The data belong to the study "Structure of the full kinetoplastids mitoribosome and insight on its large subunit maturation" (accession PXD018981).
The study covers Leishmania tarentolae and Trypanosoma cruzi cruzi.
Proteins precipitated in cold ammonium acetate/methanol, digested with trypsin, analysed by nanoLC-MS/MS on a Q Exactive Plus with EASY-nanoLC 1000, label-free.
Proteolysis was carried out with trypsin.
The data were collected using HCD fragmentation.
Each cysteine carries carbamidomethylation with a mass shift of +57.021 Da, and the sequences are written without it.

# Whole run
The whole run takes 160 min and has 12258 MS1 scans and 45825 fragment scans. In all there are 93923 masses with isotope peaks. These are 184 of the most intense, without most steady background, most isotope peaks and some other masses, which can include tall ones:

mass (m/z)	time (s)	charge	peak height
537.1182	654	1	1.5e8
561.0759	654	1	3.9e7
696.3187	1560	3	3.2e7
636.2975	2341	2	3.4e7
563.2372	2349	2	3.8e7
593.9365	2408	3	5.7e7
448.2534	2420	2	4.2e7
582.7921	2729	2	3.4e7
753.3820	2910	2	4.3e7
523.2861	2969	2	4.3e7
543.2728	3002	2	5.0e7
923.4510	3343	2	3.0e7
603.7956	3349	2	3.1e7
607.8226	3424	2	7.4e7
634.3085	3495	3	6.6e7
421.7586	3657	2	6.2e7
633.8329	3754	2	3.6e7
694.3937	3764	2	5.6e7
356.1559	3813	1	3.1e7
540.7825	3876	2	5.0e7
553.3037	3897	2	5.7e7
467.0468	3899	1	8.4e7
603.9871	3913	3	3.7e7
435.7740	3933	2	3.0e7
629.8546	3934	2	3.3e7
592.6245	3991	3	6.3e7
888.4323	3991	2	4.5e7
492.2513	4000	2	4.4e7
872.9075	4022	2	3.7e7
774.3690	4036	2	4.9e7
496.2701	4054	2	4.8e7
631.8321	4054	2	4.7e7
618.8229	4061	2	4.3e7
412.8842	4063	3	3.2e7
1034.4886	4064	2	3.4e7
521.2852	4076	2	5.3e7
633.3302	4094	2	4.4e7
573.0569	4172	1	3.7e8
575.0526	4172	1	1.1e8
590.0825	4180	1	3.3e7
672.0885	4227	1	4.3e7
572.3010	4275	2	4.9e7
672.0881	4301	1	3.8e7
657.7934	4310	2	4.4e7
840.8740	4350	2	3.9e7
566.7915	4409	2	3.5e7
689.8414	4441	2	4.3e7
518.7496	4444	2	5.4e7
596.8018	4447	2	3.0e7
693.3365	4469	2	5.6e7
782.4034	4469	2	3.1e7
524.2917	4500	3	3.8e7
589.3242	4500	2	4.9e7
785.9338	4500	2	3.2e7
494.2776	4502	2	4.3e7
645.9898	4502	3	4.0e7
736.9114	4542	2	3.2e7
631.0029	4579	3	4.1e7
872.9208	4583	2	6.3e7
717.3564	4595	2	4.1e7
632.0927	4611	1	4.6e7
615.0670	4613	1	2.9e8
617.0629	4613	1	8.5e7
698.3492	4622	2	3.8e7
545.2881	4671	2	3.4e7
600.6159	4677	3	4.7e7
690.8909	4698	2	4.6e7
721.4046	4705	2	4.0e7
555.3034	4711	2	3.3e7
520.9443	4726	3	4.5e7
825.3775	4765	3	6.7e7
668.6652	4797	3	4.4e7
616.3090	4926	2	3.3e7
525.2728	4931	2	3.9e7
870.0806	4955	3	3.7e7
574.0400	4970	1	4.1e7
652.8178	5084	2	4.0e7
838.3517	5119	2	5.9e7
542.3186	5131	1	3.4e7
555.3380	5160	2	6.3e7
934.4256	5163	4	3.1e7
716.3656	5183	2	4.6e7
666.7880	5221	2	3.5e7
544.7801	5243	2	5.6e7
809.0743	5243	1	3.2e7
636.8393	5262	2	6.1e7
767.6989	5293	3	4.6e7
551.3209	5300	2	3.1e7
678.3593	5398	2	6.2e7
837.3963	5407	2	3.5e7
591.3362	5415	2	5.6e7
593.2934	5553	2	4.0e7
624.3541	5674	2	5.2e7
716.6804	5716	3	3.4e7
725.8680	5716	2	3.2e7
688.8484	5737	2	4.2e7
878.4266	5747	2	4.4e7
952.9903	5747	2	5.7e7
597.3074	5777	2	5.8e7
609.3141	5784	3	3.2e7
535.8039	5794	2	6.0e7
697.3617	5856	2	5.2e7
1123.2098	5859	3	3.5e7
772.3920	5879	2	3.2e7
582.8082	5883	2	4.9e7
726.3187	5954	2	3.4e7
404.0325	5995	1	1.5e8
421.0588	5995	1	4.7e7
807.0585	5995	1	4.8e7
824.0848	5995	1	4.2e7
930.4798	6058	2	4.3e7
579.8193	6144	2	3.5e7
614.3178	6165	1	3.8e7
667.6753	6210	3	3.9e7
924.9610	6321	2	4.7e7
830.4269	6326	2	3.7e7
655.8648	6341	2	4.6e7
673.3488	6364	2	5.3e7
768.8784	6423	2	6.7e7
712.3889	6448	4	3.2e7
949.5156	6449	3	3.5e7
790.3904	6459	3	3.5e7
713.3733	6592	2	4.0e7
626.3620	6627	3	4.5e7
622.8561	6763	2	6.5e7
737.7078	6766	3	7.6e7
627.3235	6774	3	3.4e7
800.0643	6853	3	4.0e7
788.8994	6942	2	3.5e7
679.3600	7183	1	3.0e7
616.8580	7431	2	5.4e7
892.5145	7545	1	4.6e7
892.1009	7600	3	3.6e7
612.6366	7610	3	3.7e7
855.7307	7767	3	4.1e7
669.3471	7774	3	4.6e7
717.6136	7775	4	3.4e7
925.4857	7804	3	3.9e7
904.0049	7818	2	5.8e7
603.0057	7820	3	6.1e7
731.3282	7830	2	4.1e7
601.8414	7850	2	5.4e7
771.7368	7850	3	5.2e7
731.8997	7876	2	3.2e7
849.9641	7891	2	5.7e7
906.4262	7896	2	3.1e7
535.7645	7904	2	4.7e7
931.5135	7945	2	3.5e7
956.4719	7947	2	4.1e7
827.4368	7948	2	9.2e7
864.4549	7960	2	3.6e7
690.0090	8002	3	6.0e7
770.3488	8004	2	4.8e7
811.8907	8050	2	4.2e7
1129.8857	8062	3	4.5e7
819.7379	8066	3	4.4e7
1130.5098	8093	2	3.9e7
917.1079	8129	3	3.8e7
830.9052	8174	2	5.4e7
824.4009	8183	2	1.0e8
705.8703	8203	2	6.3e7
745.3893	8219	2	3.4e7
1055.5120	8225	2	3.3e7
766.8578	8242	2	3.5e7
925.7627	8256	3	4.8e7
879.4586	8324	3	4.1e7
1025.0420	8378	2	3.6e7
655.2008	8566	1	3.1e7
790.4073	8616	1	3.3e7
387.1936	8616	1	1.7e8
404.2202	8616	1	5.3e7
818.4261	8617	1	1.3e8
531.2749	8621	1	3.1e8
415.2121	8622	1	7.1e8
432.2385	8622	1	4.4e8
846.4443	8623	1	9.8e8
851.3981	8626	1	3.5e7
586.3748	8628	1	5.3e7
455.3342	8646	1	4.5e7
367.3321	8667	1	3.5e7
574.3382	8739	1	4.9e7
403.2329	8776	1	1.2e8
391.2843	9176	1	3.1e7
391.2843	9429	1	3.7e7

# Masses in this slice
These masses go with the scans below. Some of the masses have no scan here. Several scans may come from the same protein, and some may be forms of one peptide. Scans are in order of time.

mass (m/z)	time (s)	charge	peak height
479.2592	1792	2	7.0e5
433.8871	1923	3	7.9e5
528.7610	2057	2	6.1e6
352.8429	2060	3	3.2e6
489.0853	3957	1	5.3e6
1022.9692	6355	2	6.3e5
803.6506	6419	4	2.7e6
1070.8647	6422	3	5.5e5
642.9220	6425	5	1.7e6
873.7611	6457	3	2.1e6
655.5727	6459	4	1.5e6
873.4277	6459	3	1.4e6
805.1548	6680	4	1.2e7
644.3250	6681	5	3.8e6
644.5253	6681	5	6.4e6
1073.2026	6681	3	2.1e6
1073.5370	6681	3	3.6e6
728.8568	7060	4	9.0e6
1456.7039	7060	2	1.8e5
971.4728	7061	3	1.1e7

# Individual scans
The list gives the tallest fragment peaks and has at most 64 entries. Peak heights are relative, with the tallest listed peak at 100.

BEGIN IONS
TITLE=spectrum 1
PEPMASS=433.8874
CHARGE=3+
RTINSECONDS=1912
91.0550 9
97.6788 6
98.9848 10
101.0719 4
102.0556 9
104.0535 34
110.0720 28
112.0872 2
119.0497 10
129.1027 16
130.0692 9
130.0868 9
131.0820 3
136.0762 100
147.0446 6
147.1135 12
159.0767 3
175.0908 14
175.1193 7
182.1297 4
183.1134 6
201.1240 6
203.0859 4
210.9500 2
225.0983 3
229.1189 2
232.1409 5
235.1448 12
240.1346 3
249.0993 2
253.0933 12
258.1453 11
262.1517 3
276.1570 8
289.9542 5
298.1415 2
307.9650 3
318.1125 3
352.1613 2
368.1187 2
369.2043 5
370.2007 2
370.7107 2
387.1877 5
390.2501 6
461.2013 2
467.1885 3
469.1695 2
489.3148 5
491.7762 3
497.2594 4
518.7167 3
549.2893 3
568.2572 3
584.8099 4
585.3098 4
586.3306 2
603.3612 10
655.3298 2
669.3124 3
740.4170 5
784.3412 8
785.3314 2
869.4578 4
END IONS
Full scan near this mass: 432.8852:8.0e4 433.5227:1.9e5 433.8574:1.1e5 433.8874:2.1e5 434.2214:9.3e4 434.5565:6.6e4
Hits:
#1 MADIEHNVKSR	99%
Source protein: Trichohyalin (LtaPh_2210000, A0A640KG94)
Labelled peaks: [(102.06, "immonium E"), (104.05, "immonium M"), (110.07, "immonium H"), (112.09, "immonium R-NH3"), (175.09, "a(2)"), (175.12, "y(1)"), (203.09, "b(2)"), (262.15, "y(2)"), (318.11, "b(3)"), (370.71, "y(6)^2+"), (390.25, "y(3)"), (489.31, "y(4)"), (491.78, "y(8)^2+"), (549.29, "y(9)^2+"), (584.81, "y(10)^2+"), (585.31, "y(10)^2+ iso1"), (586.33, "y(5)-NH3"), (603.36, "y(5)"), (740.42, "y(6)"), (869.46, "y(7)")]

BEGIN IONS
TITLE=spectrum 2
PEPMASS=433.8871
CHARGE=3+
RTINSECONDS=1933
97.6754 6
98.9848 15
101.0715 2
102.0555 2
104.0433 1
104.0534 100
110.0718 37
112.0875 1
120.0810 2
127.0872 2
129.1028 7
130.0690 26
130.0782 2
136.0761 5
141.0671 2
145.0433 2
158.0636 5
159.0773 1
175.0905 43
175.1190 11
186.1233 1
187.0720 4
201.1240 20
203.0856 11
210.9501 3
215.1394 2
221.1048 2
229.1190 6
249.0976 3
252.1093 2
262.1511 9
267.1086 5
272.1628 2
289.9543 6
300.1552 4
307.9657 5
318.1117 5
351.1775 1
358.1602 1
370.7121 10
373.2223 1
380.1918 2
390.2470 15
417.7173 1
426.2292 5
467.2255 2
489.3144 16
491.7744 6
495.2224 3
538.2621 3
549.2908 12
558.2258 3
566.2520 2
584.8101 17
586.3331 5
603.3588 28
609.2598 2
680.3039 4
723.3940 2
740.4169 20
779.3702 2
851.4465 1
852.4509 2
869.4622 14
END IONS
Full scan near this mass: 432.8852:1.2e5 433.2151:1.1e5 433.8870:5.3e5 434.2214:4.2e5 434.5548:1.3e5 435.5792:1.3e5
The same precursor as scan 1 and at about the same time. The peaks in common include that scan's y(4), y(5), y(6), y(6)^2+, y(7), y(8)^2+, y(9)^2+ and y(10)^2+.
Hits:
#1 MADIEHNVKSR	99%
Source protein: Trichohyalin (LtaPh_2210000, A0A640KG94)
Labelled peaks: [(102.06, "immonium E"), (104.05, "immonium M"), (110.07, "immonium H"), (112.09, "immonium R-NH3"), (159.08, "AD-CO internal"), (175.09, "a(2)"), (175.12, "y(1)"), (187.07, "AD internal"), (201.12, "DI-CO internal"), (203.09, "b(2)"), (229.12, "DI internal"), (249.10, "EH-H2O internal"), (252.11, "HN internal"), (262.15, "y(2)"), (267.11, "EH internal"), (300.16, "ADI internal"), (318.11, "b(3)"), (351.18, "HNV internal"), (358.16, "DIE internal"), (370.71, "y(6)^2+"), (373.22, "y(3)-NH3"), (380.19, "IEH internal"), (390.25, "y(3)"), (426.23, "y(7)-H2O^2+"), (489.31, "y(4)"), (491.77, "y(8)^2+"), (495.22, "DIEH internal"), (549.29, "y(9)^2+"), (584.81, "y(10)^2+"), (586.33, "y(5)-NH3"), (603.36, "y(5)"), (723.39, "y(6)-NH3"), (740.42, "y(6)"), (851.45, "y(7)-H2O"), (869.46, "y(7)")]

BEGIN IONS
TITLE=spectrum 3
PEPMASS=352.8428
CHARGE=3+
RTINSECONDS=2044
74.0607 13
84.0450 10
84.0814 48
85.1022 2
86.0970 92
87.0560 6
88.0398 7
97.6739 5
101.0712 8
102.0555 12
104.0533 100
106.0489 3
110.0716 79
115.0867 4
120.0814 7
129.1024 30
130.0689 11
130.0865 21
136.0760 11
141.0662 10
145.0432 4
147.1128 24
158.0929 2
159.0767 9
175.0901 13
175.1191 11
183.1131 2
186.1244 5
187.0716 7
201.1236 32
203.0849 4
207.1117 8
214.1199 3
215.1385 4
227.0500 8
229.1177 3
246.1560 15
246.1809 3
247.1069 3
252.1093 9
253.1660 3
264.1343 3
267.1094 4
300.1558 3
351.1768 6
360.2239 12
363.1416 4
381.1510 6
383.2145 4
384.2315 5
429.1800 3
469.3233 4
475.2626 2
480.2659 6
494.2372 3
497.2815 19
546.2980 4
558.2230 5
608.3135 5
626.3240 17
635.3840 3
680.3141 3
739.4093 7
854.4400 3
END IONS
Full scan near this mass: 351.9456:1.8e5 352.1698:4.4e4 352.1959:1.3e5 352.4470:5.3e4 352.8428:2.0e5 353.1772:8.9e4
Compared with scan 2, the neutral mass is about 243.13 Da lighter. Shared peaks include that scan's b(2). Moved by the same mass: scan 2's y(3) to 147.11 (y(1) here), y(4) to 246.18 (y(2) here), y(5) to 360.22 (y(3) here), y(6) to 497.28 (y(4) here), y(7) to 626.32 (y(5) here).
Hits:
#1 MADIEHNVK	99%
Source protein: Trichohyalin (LtaPh_2210000, A0A640KG94)
Labelled peaks: [(74.06, "y(1)^2+"), (84.05, "immonium E-H2O"), (84.08, "immonium K-NH3"), (86.10, "immonium L/I"), (87.06, "immonium N"), (88.04, "immonium D"), (102.06, "immonium E"), (104.05, "immonium M"), (110.07, "immonium H"), (129.10, "y(1)-H2O"), (130.09, "y(1)-NH3"), (147.11, "y(1)"), (159.08, "AD-CO internal"), (175.09, "a(2)"), (186.12, "NV-CO internal"), (187.07, "AD internal"), (201.12, "DI-CO internal"), (203.08, "b(2)"), (214.12, "NV internal"), (229.12, "DI internal"), (246.18, "y(2)"), (252.11, "HN internal"), (267.11, "EH internal"), (300.16, "ADI internal"), (351.18, "HNV internal"), (360.22, "y(3)"), (363.14, "EHN-H2O internal"), (381.15, "EHN internal"), (494.24, "IEHN internal"), (497.28, "y(4)"), (608.31, "y(5)-H2O"), (626.32, "y(5)"), (739.41, "y(6)"), (854.44, "y(7)")]

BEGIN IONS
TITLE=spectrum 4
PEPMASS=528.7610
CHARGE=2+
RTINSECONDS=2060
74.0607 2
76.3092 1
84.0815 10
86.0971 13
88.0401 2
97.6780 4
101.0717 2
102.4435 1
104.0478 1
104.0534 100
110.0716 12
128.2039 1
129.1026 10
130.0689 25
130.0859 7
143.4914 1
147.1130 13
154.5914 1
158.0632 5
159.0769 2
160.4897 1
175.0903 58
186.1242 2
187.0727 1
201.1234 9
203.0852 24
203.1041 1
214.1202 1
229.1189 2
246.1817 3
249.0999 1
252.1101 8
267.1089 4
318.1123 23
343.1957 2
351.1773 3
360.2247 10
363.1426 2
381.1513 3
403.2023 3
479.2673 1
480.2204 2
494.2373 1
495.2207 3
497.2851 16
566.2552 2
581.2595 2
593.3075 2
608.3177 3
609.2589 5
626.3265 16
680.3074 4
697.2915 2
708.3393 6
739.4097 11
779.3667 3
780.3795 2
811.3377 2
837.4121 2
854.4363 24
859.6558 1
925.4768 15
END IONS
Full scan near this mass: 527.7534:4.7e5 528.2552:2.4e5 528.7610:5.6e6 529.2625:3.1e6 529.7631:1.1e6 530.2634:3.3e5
The same neutral mass as scan 3, in a different charge state and at about the same time. Recurring here: scan 3's b(2), y(1), y(2), y(3), y(4), y(5), y(6) and y(7).
Hits:
#1 MADIEHNVK	99%
Source protein: Trichohyalin (LtaPh_2210000, A0A640KG94)
Labelled peaks: [(84.08, "immonium K-NH3"), (86.10, "immonium L/I"), (88.04, "immonium D"), (104.05, "immonium M"), (110.07, "immonium H"), (129.10, "y(1)-H2O"), (130.09, "y(1)-NH3"), (147.11, "y(1)"), (159.08, "AD-CO internal"), (175.09, "a(2)"), (186.12, "NV-CO internal"), (187.07, "AD internal"), (201.12, "DI-CO internal"), (203.09, "b(2)"), (214.12, "NV internal"), (229.12, "DI internal"), (246.18, "y(2)"), (249.10, "EH-H2O internal"), (252.11, "HN internal"), (267.11, "EH internal"), (318.11, "b(3)"), (343.20, "y(3)-NH3"), (351.18, "HNV internal"), (360.22, "y(3)"), (363.14, "EHN-H2O internal"), (381.15, "EHN internal"), (480.22, "EHNV internal"), (494.24, "IEHN internal"), (495.22, "DIEH internal"), (497.29, "y(4)"), (608.32, "y(5)-H2O"), (626.33, "y(5)"), (697.29, "b(6)"), (739.41, "y(6)"), (811.34, "b(7)"), (837.41, "y(7)-NH3"), (854.44, "y(7)"), (925.48, "y(8)")]

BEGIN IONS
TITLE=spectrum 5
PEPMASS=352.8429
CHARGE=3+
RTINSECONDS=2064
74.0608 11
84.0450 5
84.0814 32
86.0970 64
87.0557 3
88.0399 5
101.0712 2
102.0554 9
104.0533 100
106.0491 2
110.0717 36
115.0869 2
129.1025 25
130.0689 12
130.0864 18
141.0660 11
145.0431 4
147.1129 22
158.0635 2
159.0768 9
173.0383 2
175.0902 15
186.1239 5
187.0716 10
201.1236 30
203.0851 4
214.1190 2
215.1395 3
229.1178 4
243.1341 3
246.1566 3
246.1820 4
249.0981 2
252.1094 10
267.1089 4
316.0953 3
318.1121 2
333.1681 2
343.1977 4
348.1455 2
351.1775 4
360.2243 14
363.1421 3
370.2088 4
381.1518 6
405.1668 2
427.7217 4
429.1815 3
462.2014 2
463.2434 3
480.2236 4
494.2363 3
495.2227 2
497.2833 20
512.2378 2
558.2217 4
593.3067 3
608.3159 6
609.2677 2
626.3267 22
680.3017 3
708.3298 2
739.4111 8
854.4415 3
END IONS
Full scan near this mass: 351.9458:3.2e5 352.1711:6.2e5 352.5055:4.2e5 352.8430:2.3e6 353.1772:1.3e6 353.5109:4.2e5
Same precursor as scan 3 and at about the same time. Recurring here: scan 3's y(1), y(1)^2+, y(2), y(3), y(4), y(5), y(6) and y(7).
Hits:
#1 MADIEHNVK	99%
Source protein: Trichohyalin (LtaPh_2210000, A0A640KG94)
Labelled peaks: [(74.06, "y(1)^2+"), (84.05, "immonium E-H2O"), (84.08, "immonium K-NH3"), (86.10, "immonium L/I"), (87.06, "immonium N"), (88.04, "immonium D"), (102.06, "immonium E"), (104.05, "immonium M"), (110.07, "immonium H"), (129.10, "y(1)-H2O"), (130.09, "y(1)-NH3"), (147.11, "y(1)"), (159.08, "AD-CO internal"), (175.09, "a(2)"), (186.12, "NV-CO internal"), (187.07, "AD internal"), (201.12, "DI-CO internal"), (203.09, "b(2)"), (214.12, "NV internal"), (215.14, "IE-CO internal"), (229.12, "DI internal"), (243.13, "IE internal"), (246.18, "y(2)"), (249.10, "EH-H2O internal"), (252.11, "HN internal"), (267.11, "EH internal"), (318.11, "b(3)"), (343.20, "y(3)-NH3"), (351.18, "HNV internal"), (360.22, "y(3)"), (363.14, "EHN-H2O internal"), (370.21, "y(6)^2+"), (381.15, "EHN internal"), (427.72, "y(7)^2+"), (463.24, "y(8)^2+"), (480.22, "EHNV internal"), (494.24, "IEHN internal"), (495.22, "DIEH internal"), (497.28, "y(4)"), (608.32, "y(5)-H2O"), (626.33, "y(5)"), (739.41, "y(6)"), (854.44, "y(7)")]

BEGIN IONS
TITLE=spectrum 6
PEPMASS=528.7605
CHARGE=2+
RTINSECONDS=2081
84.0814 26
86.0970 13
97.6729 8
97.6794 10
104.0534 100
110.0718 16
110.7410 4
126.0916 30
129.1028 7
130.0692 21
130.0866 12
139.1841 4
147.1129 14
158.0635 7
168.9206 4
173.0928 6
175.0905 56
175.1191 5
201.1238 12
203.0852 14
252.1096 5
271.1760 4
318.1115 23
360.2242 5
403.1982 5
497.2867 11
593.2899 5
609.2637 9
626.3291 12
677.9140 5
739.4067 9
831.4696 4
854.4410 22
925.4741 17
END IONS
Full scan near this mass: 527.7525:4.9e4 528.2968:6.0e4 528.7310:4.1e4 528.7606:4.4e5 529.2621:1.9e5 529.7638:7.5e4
Same neutral mass as scan 3, at another charge. The peaks in common include that scan's b(2), y(1), y(3), y(4), y(5), y(6) and y(7).
Hits:
#1 MADIEHNVK	99%
Source protein: Trichohyalin (LtaPh_2210000, A0A640KG94)
Labelled peaks: [(84.08, "immonium K-NH3"), (86.10, "immonium L/I"), (104.05, "immonium M"), (110.07, "immonium H"), (129.10, "y(1)-H2O"), (130.09, "y(1)-NH3"), (147.11, "y(1)"), (175.09, "a(2)"), (203.09, "b(2)"), (252.11, "HN internal"), (318.11, "b(3)"), (360.22, "y(3)"), (497.29, "y(4)"), (626.33, "y(5)"), (739.41, "y(6)"), (854.44, "y(7)"), (925.47, "y(8)")]

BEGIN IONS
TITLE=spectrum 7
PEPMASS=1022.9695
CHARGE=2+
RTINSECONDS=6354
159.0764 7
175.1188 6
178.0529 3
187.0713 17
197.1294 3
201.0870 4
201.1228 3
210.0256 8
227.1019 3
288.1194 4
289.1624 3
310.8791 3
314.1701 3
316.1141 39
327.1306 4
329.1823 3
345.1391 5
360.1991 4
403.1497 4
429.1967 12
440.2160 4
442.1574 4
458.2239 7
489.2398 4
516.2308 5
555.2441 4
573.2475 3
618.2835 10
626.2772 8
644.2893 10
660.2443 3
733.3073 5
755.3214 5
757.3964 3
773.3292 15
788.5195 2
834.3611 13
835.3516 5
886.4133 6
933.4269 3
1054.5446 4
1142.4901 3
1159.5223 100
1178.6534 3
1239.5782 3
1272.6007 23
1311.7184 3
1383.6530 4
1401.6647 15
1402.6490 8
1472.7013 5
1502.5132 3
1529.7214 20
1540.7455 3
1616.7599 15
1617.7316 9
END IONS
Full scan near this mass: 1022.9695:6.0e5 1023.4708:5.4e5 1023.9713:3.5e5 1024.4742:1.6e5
Hits:
#1 DAELSGAELPEVTDEEANR	99%
Source protein: Trichohyalin (LtaPh_2210000, A0A640KG94)
Labelled peaks: [(159.08, "a(2)"), (175.12, "y(1)"), (187.07, "b(2)"), (201.09, "AE internal"), (201.12, "LS internal"), (227.10, "PE internal"), (288.12, "a(3)"), (289.16, "y(2)"), (314.17, "AEL internal"), (316.11, "b(3)"), (329.18, "LSGA internal"), (345.14, "SGAE internal"), (360.20, "y(3)"), (429.20, "b(4)"), (489.24, "y(4)"), (516.23, "b(5)"), (555.24, "b(6)-H2O"), (573.25, "b(6)"), (618.28, "y(5)"), (626.28, "b(7)-H2O"), (644.29, "b(7)"), (733.31, "y(6)"), (755.32, "b(8)-H2O"), (773.33, "b(8)"), (834.36, "y(7)"), (886.41, "b(9)"), (933.43, "y(8)"), (1142.49, "y(10)-NH3"), (1159.52, "y(10)"), (1272.60, "y(11)"), (1383.65, "y(12)-H2O"), (1401.66, "y(12)"), (1472.70, "y(13)"), (1529.72, "y(14)"), (1616.76, "y(15)")]

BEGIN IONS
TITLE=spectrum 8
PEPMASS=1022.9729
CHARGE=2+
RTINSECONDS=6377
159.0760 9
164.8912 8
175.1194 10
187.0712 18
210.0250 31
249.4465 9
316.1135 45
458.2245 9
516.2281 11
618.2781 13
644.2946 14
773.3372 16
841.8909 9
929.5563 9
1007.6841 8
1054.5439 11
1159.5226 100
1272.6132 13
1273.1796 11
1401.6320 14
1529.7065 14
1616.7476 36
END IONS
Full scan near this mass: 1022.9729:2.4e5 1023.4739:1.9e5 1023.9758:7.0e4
The same precursor as scan 7 and at about the same time. Recurring here: scan 7's b(7), b(8), y(1), y(5), y(10), y(11), y(14) and y(15).
Hits:
#1 DAELSGAELPEVTDEEANR	99%
Source protein: Trichohyalin (LtaPh_2210000, A0A640KG94)
Labelled peaks: [(159.08, "a(2)"), (175.12, "y(1)"), (187.07, "b(2)"), (316.11, "b(3)"), (516.23, "b(5)"), (618.28, "y(5)"), (644.29, "b(7)"), (773.34, "b(8)"), (1159.52, "y(10)"), (1272.61, "y(11)"), (1401.63, "y(12)"), (1529.71, "y(14)"), (1616.75, "y(15)")]

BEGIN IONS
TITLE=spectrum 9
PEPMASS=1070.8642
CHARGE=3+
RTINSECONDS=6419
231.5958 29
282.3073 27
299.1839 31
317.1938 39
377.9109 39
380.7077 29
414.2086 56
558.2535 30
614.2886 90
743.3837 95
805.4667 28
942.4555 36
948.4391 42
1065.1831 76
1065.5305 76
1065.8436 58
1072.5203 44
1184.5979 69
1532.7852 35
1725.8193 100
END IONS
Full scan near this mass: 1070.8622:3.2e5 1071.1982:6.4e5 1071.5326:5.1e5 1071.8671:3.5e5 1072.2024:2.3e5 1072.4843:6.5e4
Hits:
#1 AARDAELSGAELPEVTDEEANRYHNLALR	60%
Source protein: Trichohyalin (LtaPh_2210000, A0A640KG94), if the peptide is right
Labelled peaks: [(299.18, "b(3)"), (414.21, "b(4)"), (614.29, "b(6)"), (743.38, "y(12)^2+"), (942.46, "b(10)"), (1065.18, "p-NH3^3+"), (1184.60, "b(12)"), (1725.82, "b(17)")]

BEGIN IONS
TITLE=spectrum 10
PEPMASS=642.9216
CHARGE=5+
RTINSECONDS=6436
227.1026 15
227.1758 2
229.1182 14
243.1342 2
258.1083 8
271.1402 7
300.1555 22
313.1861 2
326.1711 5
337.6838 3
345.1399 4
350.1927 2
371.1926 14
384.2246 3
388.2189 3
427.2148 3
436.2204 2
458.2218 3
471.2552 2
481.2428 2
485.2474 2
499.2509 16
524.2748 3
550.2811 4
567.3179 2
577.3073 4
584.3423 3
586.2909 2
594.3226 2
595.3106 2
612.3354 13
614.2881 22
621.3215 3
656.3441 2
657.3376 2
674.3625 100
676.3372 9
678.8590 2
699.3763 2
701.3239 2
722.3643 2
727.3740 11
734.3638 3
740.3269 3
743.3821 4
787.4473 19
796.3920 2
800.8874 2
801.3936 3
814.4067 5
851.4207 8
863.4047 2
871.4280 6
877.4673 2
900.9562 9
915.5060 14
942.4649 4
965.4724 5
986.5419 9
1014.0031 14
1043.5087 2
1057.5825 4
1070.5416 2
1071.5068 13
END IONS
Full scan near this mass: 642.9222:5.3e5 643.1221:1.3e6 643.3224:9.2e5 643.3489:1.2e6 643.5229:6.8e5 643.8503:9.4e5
Hits:
#1 AARDAELSGAELPEVTDEEANRYHNLALR	99%
Source protein: Trichohyalin (LtaPh_2210000, A0A640KG94)
Labelled peaks: [(258.11, "GAE internal"), (326.17, "PEV internal"), (345.14, "SGAE internal"), (371.19, "GAEL internal"), (427.21, "b(9)-H2O^2+"), (436.22, "b(9)^2+"), (485.25, "b(5)"), (586.29, "a(6)"), (614.29, "b(6)"), (676.34, "y(17)^3+"), (678.86, "y(11)^2+"), (699.38, "a(7)"), (727.37, "b(7)"), (743.38, "y(12)^2+"), (796.39, "b(8)-H2O"), (814.41, "b(8)"), (851.42, "y(14)^2+"), (871.43, "b(9)"), (900.96, "y(15)^2+"), (942.46, "b(10)"), (965.47, "y(16)^2+"), (1014.00, "y(17)^2+"), (1043.51, "a(11)"), (1070.54, "y(18)^2+"), (1071.51, "b(11)")]

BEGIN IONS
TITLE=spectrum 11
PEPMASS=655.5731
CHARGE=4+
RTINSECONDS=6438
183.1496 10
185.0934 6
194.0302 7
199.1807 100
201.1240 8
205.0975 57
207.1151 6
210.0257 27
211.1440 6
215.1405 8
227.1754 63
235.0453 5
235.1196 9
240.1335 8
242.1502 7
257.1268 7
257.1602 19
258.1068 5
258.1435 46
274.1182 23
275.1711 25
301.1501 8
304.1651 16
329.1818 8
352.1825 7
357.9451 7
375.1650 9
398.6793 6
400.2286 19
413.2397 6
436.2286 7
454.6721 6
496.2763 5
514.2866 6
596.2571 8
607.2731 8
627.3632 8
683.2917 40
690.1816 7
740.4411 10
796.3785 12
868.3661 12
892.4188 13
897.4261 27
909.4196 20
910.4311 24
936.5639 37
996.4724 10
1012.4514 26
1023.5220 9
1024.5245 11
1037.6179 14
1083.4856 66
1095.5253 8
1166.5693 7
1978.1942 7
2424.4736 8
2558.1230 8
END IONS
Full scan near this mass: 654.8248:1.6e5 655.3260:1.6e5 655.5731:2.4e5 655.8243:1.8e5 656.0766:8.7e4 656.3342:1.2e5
Hits:
#1 FGVAGQQHWAELQAVKDEAYDQK via the M+1 peak	90%
Source protein: Trichohyalin (LtaPh_2210000, A0A640KG94)
Labelled peaks: [(205.10, "b(2)"), (257.16, "y(2)-H2O"), (258.14, "y(2)-NH3"), (275.17, "y(2)"), (304.17, "b(3)"), (607.27, "y(5)-NH3"), (868.37, "y(7)"), (897.43, "y(15)^2+"), (996.47, "y(8)"), (1095.53, "y(9)"), (1166.57, "y(10)")]

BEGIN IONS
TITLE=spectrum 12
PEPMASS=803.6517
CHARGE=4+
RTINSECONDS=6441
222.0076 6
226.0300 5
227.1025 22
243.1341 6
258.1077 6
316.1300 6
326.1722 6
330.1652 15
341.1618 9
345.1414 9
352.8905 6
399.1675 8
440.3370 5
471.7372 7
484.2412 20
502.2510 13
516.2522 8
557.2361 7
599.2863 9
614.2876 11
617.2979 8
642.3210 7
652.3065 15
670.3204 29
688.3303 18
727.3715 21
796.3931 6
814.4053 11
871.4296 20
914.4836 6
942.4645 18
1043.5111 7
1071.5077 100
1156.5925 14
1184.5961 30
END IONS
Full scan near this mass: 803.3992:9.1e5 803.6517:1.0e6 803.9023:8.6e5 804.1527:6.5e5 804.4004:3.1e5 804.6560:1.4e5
Hits:
#1 AARDAELSGAELPEVTDEEANRYHNLALR via the M+1 peak	90%
Source protein: Trichohyalin (LtaPh_2210000, A0A640KG94)
Labelled peaks: [(227.10, "PE internal"), (243.13, "EL internal"), (258.11, "GAE internal"), (326.17, "PEV internal"), (330.17, "ELS internal"), (345.14, "SGAE internal"), (471.74, "b(10)^2+"), (614.29, "b(6)"), (727.37, "b(7)"), (796.39, "b(8)-H2O"), (814.41, "b(8)"), (871.43, "b(9)"), (942.46, "b(10)"), (1043.51, "a(11)"), (1071.51, "b(11)"), (1156.59, "a(12)"), (1184.60, "b(12)")]

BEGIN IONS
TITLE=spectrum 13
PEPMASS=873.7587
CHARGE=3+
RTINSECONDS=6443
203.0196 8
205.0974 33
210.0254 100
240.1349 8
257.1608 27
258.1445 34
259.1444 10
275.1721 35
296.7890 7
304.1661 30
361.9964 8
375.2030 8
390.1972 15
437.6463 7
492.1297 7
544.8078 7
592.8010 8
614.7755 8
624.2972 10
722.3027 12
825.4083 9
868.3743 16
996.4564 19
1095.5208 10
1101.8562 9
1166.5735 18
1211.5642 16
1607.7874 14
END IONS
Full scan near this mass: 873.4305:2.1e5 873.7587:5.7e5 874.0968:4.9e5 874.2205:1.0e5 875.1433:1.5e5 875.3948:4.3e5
Hits:
#1 FGVAGQQHWAELQAVKDEAYDQK via the M+1 peak	98%
Source protein: Trichohyalin (LtaPh_2210000, A0A640KG94)
Labelled peaks: [(205.10, "b(2)"), (257.16, "y(2)-H2O"), (258.14, "y(2)-NH3"), (275.17, "y(2)"), (304.17, "b(3)"), (375.20, "b(4)"), (390.20, "y(3)"), (624.30, "y(5)"), (825.41, "b(8)"), (868.37, "y(7)"), (996.46, "y(8)"), (1095.52, "y(9)"), (1166.57, "y(10)"), (1211.56, "b(11)"), (1607.79, "y(14)")]

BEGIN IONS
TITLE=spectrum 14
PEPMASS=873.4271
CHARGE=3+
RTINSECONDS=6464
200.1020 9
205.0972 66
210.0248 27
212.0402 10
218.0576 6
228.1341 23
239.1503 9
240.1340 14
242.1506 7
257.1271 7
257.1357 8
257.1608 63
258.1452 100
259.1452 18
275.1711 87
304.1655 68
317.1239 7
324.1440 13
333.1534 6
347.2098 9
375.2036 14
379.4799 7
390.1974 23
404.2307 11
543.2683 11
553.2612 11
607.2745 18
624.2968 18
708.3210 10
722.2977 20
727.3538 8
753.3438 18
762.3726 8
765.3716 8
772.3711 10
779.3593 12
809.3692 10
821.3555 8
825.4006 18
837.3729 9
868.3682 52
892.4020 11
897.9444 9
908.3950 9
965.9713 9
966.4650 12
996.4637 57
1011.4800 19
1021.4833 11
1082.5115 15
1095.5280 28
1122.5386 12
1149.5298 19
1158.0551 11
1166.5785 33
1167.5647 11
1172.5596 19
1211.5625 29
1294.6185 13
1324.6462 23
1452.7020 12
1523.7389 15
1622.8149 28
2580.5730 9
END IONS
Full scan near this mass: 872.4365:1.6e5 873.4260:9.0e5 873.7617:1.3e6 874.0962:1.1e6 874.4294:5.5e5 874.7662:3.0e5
Hits:
#1 FGVAGQQHWAELQAVKDEAYDQK	99%
Source protein: Trichohyalin (LtaPh_2210000, A0A640KG94)
Labelled peaks: [(200.10, "QA internal"), (205.10, "b(2)"), (228.13, "GVA internal"), (242.15, "LQ internal"), (257.16, "y(2)-H2O"), (258.15, "y(2)-NH3"), (275.17, "y(2)"), (304.17, "b(3)"), (324.14, "HW internal"), (347.21, "a(4)"), (375.20, "b(4)"), (390.20, "y(3)"), (553.26, "y(4)"), (607.27, "y(5)-NH3"), (624.30, "y(5)"), (753.34, "y(6)"), (762.37, "b(14)^2+"), (772.37, "y(20)^3+"), (825.40, "b(8)"), (868.37, "y(7)"), (965.97, "y(16)^2+"), (966.47, "y(16)^2+ iso1"), (996.46, "y(8)"), (1011.48, "b(9)"), (1021.48, "y(17)-NH3^2+"), (1082.51, "b(10)"), (1095.53, "y(9)"), (1122.54, "y(19)^2+"), (1158.06, "y(20)^2+"), (1166.58, "y(10)"), (1172.56, "b(21)^2+"), (1211.56, "b(11)"), (1294.62, "y(11)"), (1324.65, "b(12)"), (1452.70, "b(13)"), (1523.74, "b(14)"), (1622.81, "b(15)")]

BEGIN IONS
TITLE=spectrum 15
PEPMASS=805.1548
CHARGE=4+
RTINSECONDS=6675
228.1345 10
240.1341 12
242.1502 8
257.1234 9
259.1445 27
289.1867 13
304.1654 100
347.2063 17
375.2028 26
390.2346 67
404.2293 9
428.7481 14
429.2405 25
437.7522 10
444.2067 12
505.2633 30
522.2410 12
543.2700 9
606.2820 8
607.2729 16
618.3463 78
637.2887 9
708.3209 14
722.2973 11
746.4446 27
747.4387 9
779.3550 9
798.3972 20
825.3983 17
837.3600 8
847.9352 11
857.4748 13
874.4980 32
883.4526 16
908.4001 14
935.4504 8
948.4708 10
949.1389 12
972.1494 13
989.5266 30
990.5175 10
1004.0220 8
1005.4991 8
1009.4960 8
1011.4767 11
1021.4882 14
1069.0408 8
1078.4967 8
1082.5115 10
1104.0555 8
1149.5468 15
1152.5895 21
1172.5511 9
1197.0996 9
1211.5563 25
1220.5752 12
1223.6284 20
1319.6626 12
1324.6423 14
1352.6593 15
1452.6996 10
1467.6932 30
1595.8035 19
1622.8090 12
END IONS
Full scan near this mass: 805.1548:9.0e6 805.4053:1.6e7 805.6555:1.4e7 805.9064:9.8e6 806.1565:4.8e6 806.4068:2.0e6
Against scan 14, this peptide measures about 599.33 Da heavier. The peaks in common include that scan's b(8), b(9), b(10), b(11), b(12), b(13), b(15) and b(21)^2+. Shifted by that mass: that scan's y(2) to 874.50 (y(8) here), y(3) to 989.53 (y(9) here), y(4) to 1152.59 (y(10) here), y(5) to 1223.63 (y(11) here), y(6) to 1352.66 (y(12) here).
Hits:
#1 FGVAGQQHWAELQAVKDEAYDQKLDTAAK	99%
Source protein: Trichohyalin (LtaPh_2210000, A0A640KG94)
Labelled peaks: [(228.13, "GVA internal"), (242.15, "LQ internal"), (257.12, "QQ internal"), (289.19, "y(3)"), (304.17, "b(3)"), (347.21, "a(4)"), (375.20, "b(4)"), (390.23, "y(4)"), (428.75, "y(8)-H2O^2+"), (429.24, "y(8)-NH3^2+"), (437.75, "y(8)^2+"), (444.21, "KDEA internal"), (505.26, "y(5)"), (606.28, "b(11)^2+"), (618.35, "y(6)"), (746.44, "y(7)"), (798.40, "y(14)^2+"), (825.40, "b(8)"), (847.94, "y(15)^2+"), (857.47, "y(8)-NH3"), (874.50, "y(8)"), (883.45, "y(16)^2+"), (948.47, "y(25)^3+"), (972.15, "y(26)^3+"), (989.53, "y(9)"), (1004.02, "y(18)^2+"), (1011.48, "b(9)"), (1082.51, "b(10)"), (1104.06, "y(20)^2+"), (1152.59, "y(10)"), (1172.55, "b(21)^2+"), (1197.10, "y(21)^2+"), (1211.56, "b(11)"), (1223.63, "y(11)"), (1324.64, "b(12)"), (1352.66, "y(12)"), (1452.70, "b(13)"), (1467.69, "y(13)"), (1595.80, "y(14)"), (1622.81, "b(15)")]

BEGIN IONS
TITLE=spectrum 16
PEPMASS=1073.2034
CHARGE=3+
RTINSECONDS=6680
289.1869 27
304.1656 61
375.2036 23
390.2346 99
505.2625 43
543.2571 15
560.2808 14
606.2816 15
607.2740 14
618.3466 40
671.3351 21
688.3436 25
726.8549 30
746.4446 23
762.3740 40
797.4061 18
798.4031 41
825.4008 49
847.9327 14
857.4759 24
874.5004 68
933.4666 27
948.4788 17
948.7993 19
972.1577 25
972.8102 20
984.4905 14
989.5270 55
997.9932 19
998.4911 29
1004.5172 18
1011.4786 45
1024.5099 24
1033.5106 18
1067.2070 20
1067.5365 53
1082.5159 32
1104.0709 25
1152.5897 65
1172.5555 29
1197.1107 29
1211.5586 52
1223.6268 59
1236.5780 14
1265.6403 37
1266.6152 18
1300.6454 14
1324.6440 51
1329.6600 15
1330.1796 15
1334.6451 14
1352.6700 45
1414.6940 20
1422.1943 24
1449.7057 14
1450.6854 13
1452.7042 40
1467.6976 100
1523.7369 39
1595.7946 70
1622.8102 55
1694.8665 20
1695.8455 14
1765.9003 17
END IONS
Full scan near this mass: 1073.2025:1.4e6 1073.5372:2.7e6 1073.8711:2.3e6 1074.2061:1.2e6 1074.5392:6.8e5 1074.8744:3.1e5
The same neutral mass as scan 15, in a different charge state and at about the same time. Shared peaks include that scan's y(11), y(12), y(13), y(14), y(14)^2+, y(15)^2+, y(20)^2+ and y(21)^2+.
Hits:
#1 FGVAGQQHWAELQAVKDEAYDQKLDTAAK	98%
Source protein: Trichohyalin (LtaPh_2210000, A0A640KG94)
Labelled peaks: [(289.19, "y(3)"), (304.17, "b(3)"), (375.20, "b(4)"), (390.23, "y(4)"), (505.26, "y(5)"), (543.26, "b(6)-NH3"), (560.28, "b(6)"), (606.28, "b(11)^2+"), (618.35, "y(6)"), (688.34, "b(7)"), (726.85, "b(13)^2+"), (746.44, "y(7)"), (762.37, "b(14)^2+"), (797.41, "a(8)"), (798.40, "y(14)^2+"), (825.40, "b(8)"), (847.93, "y(15)^2+"), (857.48, "y(8)-NH3"), (874.50, "y(8)"), (933.47, "b(17)^2+"), (989.53, "y(9)"), (997.99, "b(18)^2+"), (998.49, "b(18)^2+ iso1"), (1011.48, "b(9)"), (1024.51, "b(19)-H2O^2+"), (1033.51, "b(19)^2+"), (1067.21, "p-H2O^3+"), (1067.54, "p-NH3^3+"), (1082.52, "b(10)"), (1104.07, "y(20)^2+"), (1152.59, "y(10)"), (1172.56, "b(21)^2+"), (1197.11, "y(21)^2+"), (1211.56, "b(11)"), (1223.63, "y(11)"), (1236.58, "b(22)^2+"), (1265.64, "y(22)^2+"), (1324.64, "b(12)"), (1329.66, "y(23)^2+"), (1352.67, "y(12)"), (1414.69, "b(25)^2+"), (1422.19, "y(25)^2+"), (1450.69, "y(13)-NH3"), (1452.70, "b(13)"), (1467.70, "y(13)"), (1523.74, "b(14)"), (1595.79, "y(14)"), (1622.81, "b(15)"), (1694.87, "y(15)"), (1765.90, "y(16)")]

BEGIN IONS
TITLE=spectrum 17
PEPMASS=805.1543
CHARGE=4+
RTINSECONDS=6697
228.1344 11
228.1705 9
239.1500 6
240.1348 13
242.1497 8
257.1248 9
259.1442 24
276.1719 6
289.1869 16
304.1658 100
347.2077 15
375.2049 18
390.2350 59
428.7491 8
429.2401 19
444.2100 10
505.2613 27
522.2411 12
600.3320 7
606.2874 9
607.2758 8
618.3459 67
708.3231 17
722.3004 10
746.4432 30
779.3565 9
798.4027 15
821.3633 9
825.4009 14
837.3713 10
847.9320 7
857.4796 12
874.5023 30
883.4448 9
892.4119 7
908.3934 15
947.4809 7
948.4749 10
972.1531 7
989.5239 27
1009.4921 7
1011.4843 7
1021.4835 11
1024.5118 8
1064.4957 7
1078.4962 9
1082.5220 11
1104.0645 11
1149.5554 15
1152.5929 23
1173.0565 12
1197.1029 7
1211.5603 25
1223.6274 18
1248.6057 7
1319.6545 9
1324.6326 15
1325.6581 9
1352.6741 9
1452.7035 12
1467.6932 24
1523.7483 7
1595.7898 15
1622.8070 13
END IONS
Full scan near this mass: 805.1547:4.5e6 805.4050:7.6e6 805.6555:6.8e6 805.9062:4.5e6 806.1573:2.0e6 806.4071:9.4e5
Same neutral mass as scan 16, in a different charge state and at about the same time. Shared peaks include scan 16's y(11), y(12), y(13), y(14), y(14)^2+, y(15)^2+, y(20)^2+ and y(21)^2+.
Hits:
#1 FGVAGQQHWAELQAVKDEAYDQKLDTAAK	99%
Source protein: Trichohyalin (LtaPh_2210000, A0A640KG94)
Labelled peaks: [(228.13, "GVA internal"), (228.17, "VK internal"), (242.15, "LQ internal"), (257.12, "QQ internal"), (276.17, "a(3)"), (289.19, "y(3)"), (304.17, "b(3)"), (347.21, "a(4)"), (375.20, "b(4)"), (390.24, "y(4)"), (428.75, "y(8)-H2O^2+"), (429.24, "y(8)-NH3^2+"), (444.21, "KDEA internal"), (505.26, "y(5)"), (600.33, "y(6)-H2O"), (606.29, "b(11)^2+"), (618.35, "y(6)"), (746.44, "y(7)"), (798.40, "y(14)^2+"), (825.40, "b(8)"), (847.93, "y(15)^2+"), (857.48, "y(8)-NH3"), (874.50, "y(8)"), (883.44, "y(16)^2+"), (947.48, "y(17)^2+"), (948.47, "y(25)^3+"), (972.15, "y(26)^3+"), (989.52, "y(9)"), (1011.48, "b(9)"), (1024.51, "b(28)^3+"), (1064.50, "b(10)-H2O"), (1082.52, "b(10)"), (1104.06, "y(20)^2+"), (1152.59, "y(10)"), (1197.10, "y(21)^2+"), (1211.56, "b(11)"), (1223.63, "y(11)"), (1324.63, "b(12)"), (1352.67, "y(12)"), (1452.70, "b(13)"), (1467.69, "y(13)"), (1523.75, "b(14)"), (1595.79, "y(14)"), (1622.81, "b(15)")]

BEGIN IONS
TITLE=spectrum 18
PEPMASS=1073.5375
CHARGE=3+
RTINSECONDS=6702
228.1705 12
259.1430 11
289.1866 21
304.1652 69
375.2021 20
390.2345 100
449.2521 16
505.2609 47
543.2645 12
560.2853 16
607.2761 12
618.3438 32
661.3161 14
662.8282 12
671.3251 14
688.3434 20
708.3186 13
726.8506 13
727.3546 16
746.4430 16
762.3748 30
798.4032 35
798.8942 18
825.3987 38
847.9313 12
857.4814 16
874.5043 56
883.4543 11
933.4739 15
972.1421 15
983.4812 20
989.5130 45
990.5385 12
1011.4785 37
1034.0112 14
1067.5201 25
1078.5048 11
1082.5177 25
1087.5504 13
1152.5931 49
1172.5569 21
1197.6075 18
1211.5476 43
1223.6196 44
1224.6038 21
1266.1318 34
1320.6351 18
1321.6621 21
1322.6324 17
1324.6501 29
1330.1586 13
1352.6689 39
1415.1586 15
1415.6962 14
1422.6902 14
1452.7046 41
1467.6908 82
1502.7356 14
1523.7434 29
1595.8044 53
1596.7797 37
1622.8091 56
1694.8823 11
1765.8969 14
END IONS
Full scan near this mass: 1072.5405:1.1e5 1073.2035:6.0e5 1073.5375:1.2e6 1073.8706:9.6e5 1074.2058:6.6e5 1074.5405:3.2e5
Hits:
#1 FGVAGQQHWAELQAVKDEAYDQKLDTAAK via the M+1 peak	99%
Source protein: Trichohyalin (LtaPh_2210000, A0A640KG94)
Labelled peaks: [(228.17, "VK internal"), (289.19, "y(3)"), (304.17, "b(3)"), (375.20, "b(4)"), (390.23, "y(4)"), (505.26, "y(5)"), (543.26, "b(6)-NH3"), (560.29, "b(6)"), (618.34, "y(6)"), (662.83, "b(12)^2+"), (671.33, "b(7)-NH3"), (688.34, "b(7)"), (726.85, "b(13)^2+"), (727.35, "b(13)^2+ iso1"), (746.44, "y(7)"), (762.37, "b(14)^2+"), (798.40, "y(14)^2+"), (825.40, "b(8)"), (847.93, "y(15)^2+"), (857.48, "y(8)-NH3"), (874.50, "y(8)"), (883.45, "y(16)^2+"), (933.47, "b(17)^2+"), (983.48, "a(9)"), (989.51, "y(9)"), (1011.48, "b(9)"), (1067.52, "p-NH3^3+"), (1082.52, "b(10)"), (1152.59, "y(10)"), (1172.56, "b(21)^2+"), (1211.55, "b(11)"), (1223.62, "y(11)"), (1324.65, "b(12)"), (1352.67, "y(12)"), (1452.70, "b(13)"), (1467.69, "y(13)"), (1523.74, "b(14)"), (1595.80, "y(14)"), (1622.81, "b(15)"), (1694.88, "y(15)"), (1765.90, "y(16)")]

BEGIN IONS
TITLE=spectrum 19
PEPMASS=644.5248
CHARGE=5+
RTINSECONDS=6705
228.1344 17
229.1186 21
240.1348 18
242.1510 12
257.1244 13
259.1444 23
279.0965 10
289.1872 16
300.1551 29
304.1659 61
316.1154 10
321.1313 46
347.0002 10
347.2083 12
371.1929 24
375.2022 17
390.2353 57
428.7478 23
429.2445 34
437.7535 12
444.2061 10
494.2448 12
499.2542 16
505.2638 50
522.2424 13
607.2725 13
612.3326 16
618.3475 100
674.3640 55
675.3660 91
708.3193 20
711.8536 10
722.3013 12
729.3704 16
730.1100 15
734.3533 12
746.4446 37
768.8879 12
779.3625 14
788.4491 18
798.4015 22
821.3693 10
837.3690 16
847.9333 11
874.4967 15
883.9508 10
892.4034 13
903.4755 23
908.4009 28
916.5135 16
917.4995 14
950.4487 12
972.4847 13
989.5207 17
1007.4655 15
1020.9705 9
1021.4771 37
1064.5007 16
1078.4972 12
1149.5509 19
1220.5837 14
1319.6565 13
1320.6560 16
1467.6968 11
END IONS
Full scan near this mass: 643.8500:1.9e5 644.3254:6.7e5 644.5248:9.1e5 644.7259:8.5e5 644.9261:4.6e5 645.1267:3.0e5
Hits:
#1 FGVAGQQHWAELQAVKDEAYDQKLDTAAK via the M+1 peak	90%
Source protein: Trichohyalin (LtaPh_2210000, A0A640KG94)
Labelled peaks: [(228.13, "GVA internal"), (257.12, "AGQ internal"), (289.19, "y(3)"), (304.17, "b(3)"), (316.12, "DEA internal"), (347.21, "a(4)"), (371.19, "ELQ internal"), (375.20, "b(4)"), (390.24, "y(4)"), (428.75, "y(8)-H2O^2+"), (429.24, "y(8)-NH3^2+"), (437.75, "y(8)^2+"), (444.21, "KDEA internal"), (505.26, "y(5)"), (618.35, "y(6)"), (734.35, "y(13)^2+"), (746.44, "y(7)"), (798.40, "y(14)^2+"), (847.93, "y(15)^2+"), (874.50, "y(8)"), (989.52, "y(9)"), (1064.50, "b(10)-H2O"), (1320.66, "y(23)-H2O^2+"), (1467.70, "y(13)")]

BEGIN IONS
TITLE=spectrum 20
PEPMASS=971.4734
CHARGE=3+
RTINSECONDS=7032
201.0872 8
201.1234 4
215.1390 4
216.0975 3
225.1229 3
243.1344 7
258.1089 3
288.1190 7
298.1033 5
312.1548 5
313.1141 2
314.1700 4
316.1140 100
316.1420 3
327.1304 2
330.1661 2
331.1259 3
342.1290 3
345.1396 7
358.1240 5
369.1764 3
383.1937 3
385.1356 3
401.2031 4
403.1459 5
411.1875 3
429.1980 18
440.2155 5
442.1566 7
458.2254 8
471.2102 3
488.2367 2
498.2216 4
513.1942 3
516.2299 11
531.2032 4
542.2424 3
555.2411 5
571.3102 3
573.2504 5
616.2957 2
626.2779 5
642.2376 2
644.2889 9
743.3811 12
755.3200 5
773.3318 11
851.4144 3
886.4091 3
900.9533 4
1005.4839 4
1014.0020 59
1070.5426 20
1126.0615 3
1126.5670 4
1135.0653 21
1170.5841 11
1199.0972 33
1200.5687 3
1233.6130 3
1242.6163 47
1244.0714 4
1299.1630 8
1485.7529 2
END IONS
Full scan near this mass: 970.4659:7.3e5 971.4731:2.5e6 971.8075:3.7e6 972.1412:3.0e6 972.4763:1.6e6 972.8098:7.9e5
Compared with scan 10, this peptide measures about 298.17 Da lighter. Shared peaks include scan 10's y(12)^2+, y(14)^2+, y(15)^2+, y(17)^2+ and y(18)^2+. Moved by the same mass: that scan's b(6) to 316.11 (b(3) here), b(7) to 429.20 (b(4) here), b(8) to 516.23 (b(5) here), b(9) to 573.25 (b(6) here), b(10) to 644.29 (b(7) here).
Hits:
#1 DAELSGAELPEVTDEEANRYHNLALR	90%
Source protein: Trichohyalin (LtaPh_2210000, A0A640KG94)
Labelled peaks: [(201.09, "AE internal"), (201.12, "LS internal"), (215.14, "EL-CO internal"), (216.10, "SGA internal"), (225.12, "EL-H2O internal"), (243.13, "EL internal"), (258.11, "GAE internal"), (288.12, "a(3)"), (298.10, "b(3)-H2O"), (312.15, "ELS-H2O internal"), (314.17, "AEL internal"), (316.11, "b(3)"), (330.17, "ELS internal"), (345.14, "SGAE internal"), (401.20, "a(4)"), (411.19, "b(4)-H2O"), (429.20, "b(4)"), (488.24, "a(5)"), (498.22, "b(5)-H2O"), (516.23, "b(5)"), (542.24, "PEVTD internal"), (555.24, "b(6)-H2O"), (573.25, "b(6)"), (616.30, "a(7)"), (626.28, "b(7)-H2O"), (644.29, "b(7)"), (743.38, "y(12)^2+"), (755.32, "b(8)-H2O"), (773.33, "b(8)"), (851.41, "y(14)^2+"), (886.41, "b(9)"), (900.95, "y(15)^2+"), (1005.48, "y(17)-NH3^2+"), (1014.00, "y(17)^2+"), (1070.54, "y(18)^2+"), (1126.06, "y(19)-H2O^2+"), (1126.57, "y(19)-H2O^2+ iso1"), (1135.07, "y(19)^2+"), (1170.58, "y(20)^2+"), (1199.10, "y(21)^2+"), (1233.61, "y(22)-H2O^2+"), (1242.62, "y(22)^2+"), (1299.16, "y(23)^2+"), (1485.75, "y(12)")]

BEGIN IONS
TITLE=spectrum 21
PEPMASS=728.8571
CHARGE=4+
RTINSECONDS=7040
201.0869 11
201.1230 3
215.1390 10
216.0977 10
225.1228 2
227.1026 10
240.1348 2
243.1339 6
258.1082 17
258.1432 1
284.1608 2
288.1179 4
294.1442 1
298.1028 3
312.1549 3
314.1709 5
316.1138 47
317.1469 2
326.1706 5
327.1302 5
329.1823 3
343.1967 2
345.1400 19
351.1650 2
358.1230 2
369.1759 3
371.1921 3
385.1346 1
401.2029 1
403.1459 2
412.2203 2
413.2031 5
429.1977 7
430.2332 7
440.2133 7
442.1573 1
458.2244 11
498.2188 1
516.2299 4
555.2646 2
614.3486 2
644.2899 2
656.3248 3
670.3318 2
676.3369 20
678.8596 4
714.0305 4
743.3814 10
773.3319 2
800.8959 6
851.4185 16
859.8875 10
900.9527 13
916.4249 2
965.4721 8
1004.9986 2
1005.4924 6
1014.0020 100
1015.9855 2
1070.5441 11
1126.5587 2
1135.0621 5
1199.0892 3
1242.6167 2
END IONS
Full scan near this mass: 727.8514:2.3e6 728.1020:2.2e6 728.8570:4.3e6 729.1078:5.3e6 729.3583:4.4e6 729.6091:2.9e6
Same neutral mass as scan 20, at another charge and at about the same time. The peaks in common include that scan's y(12)^2+, y(14)^2+, y(15)^2+, y(17)^2+, y(18)^2+, y(19)^2+, y(21)^2+ and y(22)^2+.
Hits:
#1 DAELSGAELPEVTDEEANRYHNLALR	99%
Source protein: Trichohyalin (LtaPh_2210000, A0A640KG94)
Labelled peaks: [(201.09, "AE internal"), (201.12, "LS internal"), (215.14, "EL-CO internal"), (216.10, "SGA internal"), (225.12, "EL-H2O internal"), (227.10, "PE internal"), (240.13, "LSG-H2O internal"), (243.13, "EL internal"), (258.11, "GAE internal"), (258.14, "LSG internal"), (288.12, "a(3)"), (298.10, "b(3)-H2O"), (314.17, "AEL internal"), (316.11, "b(3)"), (326.17, "PEV internal"), (329.18, "LSGA internal"), (345.14, "SGAE internal"), (371.19, "GAEL internal"), (401.20, "a(4)"), (429.20, "b(4)"), (498.22, "b(5)-H2O"), (516.23, "b(5)"), (644.29, "b(7)"), (676.34, "y(17)^3+"), (678.86, "y(11)^2+"), (714.03, "y(18)^3+"), (743.38, "y(12)^2+"), (773.33, "b(8)"), (800.90, "y(13)^2+"), (851.42, "y(14)^2+"), (900.95, "y(15)^2+"), (965.47, "y(16)^2+"), (1005.00, "y(17)-H2O^2+"), (1005.49, "y(17)-NH3^2+"), (1014.00, "y(17)^2+"), (1070.54, "y(18)^2+"), (1126.56, "y(19)-NH3^2+"), (1135.06, "y(19)^2+"), (1199.09, "y(21)^2+"), (1242.62, "y(22)^2+")]

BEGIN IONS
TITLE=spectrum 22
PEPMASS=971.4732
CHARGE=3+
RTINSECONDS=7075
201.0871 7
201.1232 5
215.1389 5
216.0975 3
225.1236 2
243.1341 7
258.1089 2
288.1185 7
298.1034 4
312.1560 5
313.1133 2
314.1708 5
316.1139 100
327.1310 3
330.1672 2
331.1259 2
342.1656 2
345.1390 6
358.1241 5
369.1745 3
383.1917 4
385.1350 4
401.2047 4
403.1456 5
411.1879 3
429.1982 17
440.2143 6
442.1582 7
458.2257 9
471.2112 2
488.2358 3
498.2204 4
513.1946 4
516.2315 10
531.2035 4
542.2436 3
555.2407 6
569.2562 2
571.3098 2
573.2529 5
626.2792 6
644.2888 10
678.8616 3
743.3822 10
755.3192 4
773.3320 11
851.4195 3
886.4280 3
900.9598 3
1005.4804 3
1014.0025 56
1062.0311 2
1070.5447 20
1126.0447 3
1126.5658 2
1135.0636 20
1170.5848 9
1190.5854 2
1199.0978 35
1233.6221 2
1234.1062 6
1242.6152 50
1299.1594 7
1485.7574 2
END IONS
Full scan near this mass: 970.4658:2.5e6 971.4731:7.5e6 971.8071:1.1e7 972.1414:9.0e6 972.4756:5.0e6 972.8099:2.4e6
Same precursor as scan 20. The peaks in common include that scan's y(15)^2+, y(17)^2+, y(18)^2+, y(19)^2+, y(20)^2+, y(21)^2+, y(22)^2+ and y(23)^2+.
Hits:
#1 DAELSGAELPEVTDEEANRYHNLALR	90%
Source protein: Trichohyalin (LtaPh_2210000, A0A640KG94)
Labelled peaks: [(201.09, "AE internal"), (201.12, "LS internal"), (215.14, "EL-CO internal"), (216.10, "SGA internal"), (225.12, "EL-H2O internal"), (243.13, "EL internal"), (258.11, "GAE internal"), (288.12, "a(3)"), (298.10, "b(3)-H2O"), (312.16, "ELS-H2O internal"), (314.17, "AEL internal"), (316.11, "b(3)"), (330.17, "ELS internal"), (345.14, "SGAE internal"), (401.20, "a(4)"), (411.19, "b(4)-H2O"), (429.20, "b(4)"), (488.24, "a(5)"), (498.22, "b(5)-H2O"), (516.23, "b(5)"), (542.24, "PEVTD internal"), (555.24, "b(6)-H2O"), (573.25, "b(6)"), (626.28, "b(7)-H2O"), (644.29, "b(7)"), (678.86, "y(11)^2+"), (743.38, "y(12)^2+"), (755.32, "b(8)-H2O"), (773.33, "b(8)"), (851.42, "y(14)^2+"), (900.96, "y(15)^2+"), (1005.48, "y(17)-NH3^2+"), (1014.00, "y(17)^2+"), (1062.03, "y(18)-NH3^2+"), (1070.54, "y(18)^2+"), (1135.06, "y(19)^2+"), (1170.58, "y(20)^2+"), (1190.59, "y(21)-NH3^2+"), (1199.10, "y(21)^2+"), (1234.11, "y(22)-NH3^2+"), (1242.62, "y(22)^2+"), (1299.16, "y(23)^2+"), (1485.76, "y(12)")]

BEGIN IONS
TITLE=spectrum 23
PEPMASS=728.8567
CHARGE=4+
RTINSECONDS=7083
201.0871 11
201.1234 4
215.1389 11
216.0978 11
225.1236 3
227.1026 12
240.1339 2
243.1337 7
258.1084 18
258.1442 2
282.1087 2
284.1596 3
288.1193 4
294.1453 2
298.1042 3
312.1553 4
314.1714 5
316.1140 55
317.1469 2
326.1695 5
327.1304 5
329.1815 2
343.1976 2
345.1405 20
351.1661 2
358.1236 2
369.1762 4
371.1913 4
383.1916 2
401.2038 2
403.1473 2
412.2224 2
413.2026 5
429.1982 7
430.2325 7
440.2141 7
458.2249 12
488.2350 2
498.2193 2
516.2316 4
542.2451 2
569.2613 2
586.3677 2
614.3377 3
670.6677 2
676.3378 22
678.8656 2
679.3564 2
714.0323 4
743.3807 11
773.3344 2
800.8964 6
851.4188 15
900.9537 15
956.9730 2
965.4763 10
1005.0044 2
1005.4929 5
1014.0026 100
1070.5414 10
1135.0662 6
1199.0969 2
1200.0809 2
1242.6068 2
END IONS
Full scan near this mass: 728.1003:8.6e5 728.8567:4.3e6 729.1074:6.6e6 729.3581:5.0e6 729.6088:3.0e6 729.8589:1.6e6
The same neutral mass as scan 22, at another charge and at about the same time. The peaks in common include scan 22's y(12)^2+, y(14)^2+, y(15)^2+, y(17)^2+, y(18)^2+, y(19)^2+, y(21)^2+ and y(22)^2+.
Hits:
#1 DAELSGAELPEVTDEEANRYHNLALR	99%
Source protein: Trichohyalin (LtaPh_2210000, A0A640KG94)
Labelled peaks: [(201.09, "AE internal"), (201.12, "LS internal"), (215.14, "EL-CO internal"), (216.10, "SGA internal"), (225.12, "EL-H2O internal"), (227.10, "PE internal"), (240.13, "LSG-H2O internal"), (243.13, "EL internal"), (258.11, "GAE internal"), (258.14, "LSG internal"), (288.12, "a(3)"), (298.10, "b(3)-H2O"), (314.17, "AEL internal"), (316.11, "b(3)"), (326.17, "PEV internal"), (329.18, "LSGA internal"), (345.14, "SGAE internal"), (371.19, "GAEL internal"), (401.20, "a(4)"), (429.20, "b(4)"), (488.24, "a(5)"), (498.22, "b(5)-H2O"), (516.23, "b(5)"), (542.25, "PEVTD internal"), (586.37, "y(5)"), (614.34, "y(10)^2+"), (676.34, "y(17)^3+"), (678.87, "y(11)^2+"), (714.03, "y(18)^3+"), (743.38, "y(12)^2+"), (773.33, "b(8)"), (800.90, "y(13)^2+"), (851.42, "y(14)^2+"), (900.95, "y(15)^2+"), (965.48, "y(16)^2+"), (1005.00, "y(17)-H2O^2+"), (1005.49, "y(17)-NH3^2+"), (1014.00, "y(17)^2+"), (1070.54, "y(18)^2+"), (1135.07, "y(19)^2+"), (1199.10, "y(21)^2+"), (1242.61, "y(22)^2+")]

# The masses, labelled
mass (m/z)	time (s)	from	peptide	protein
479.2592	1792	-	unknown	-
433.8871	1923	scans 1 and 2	MADIEHNVKSR	Trichohyalin (A0A640KG94)
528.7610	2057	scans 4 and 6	MADIEHNVK	Trichohyalin (A0A640KG94)
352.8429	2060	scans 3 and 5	MADIEHNVK	Trichohyalin (A0A640KG94)
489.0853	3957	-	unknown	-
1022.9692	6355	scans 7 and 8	DAELSGAELPEVTDEEANR	Trichohyalin (A0A640KG94)
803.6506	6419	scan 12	AARDAELSGAELPEVTDEEANRYHNLALR via the M+1 peak	Trichohyalin (A0A640KG94)
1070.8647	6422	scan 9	AARDAELSGAELPEVTDEEANRYHNLALR (uncertain)	Trichohyalin (A0A640KG94), if the peptide is right
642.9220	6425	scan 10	AARDAELSGAELPEVTDEEANRYHNLALR	Trichohyalin (A0A640KG94)
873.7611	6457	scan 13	FGVAGQQHWAELQAVKDEAYDQK via the M+1 peak	Trichohyalin (A0A640KG94)
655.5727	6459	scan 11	FGVAGQQHWAELQAVKDEAYDQK via the M+1 peak	Trichohyalin (A0A640KG94)
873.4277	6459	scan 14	FGVAGQQHWAELQAVKDEAYDQK	Trichohyalin (A0A640KG94)
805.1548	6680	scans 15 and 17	FGVAGQQHWAELQAVKDEAYDQKLDTAAK	Trichohyalin (A0A640KG94)
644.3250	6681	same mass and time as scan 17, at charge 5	FGVAGQQHWAELQAVKDEAYDQKLDTAAK	Trichohyalin (A0A640KG94)
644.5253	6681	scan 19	FGVAGQQHWAELQAVKDEAYDQKLDTAAK via the M+1 peak	Trichohyalin (A0A640KG94)
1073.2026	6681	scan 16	FGVAGQQHWAELQAVKDEAYDQKLDTAAK	Trichohyalin (A0A640KG94)
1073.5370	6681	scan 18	FGVAGQQHWAELQAVKDEAYDQKLDTAAK via the M+1 peak	Trichohyalin (A0A640KG94)
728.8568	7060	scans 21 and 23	DAELSGAELPEVTDEEANRYHNLALR	Trichohyalin (A0A640KG94)
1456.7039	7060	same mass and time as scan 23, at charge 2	DAELSGAELPEVTDEEANRYHNLALR	Trichohyalin (A0A640KG94)
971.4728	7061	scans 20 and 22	DAELSGAELPEVTDEEANRYHNLALR	Trichohyalin (A0A640KG94)

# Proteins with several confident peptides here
- Scans 1, 2, 3, 4, 5, 6, 7, 8, 10, 11, 12, 13, 14, 15, 16, 17, 18, 19, 20, 21, 22 and 23: 7 peptides of Trichohyalin (LtaPh_2210000, A0A640KG94). These scans cover residues 167-235 of its 678 residues. Scan 9 may belong here too.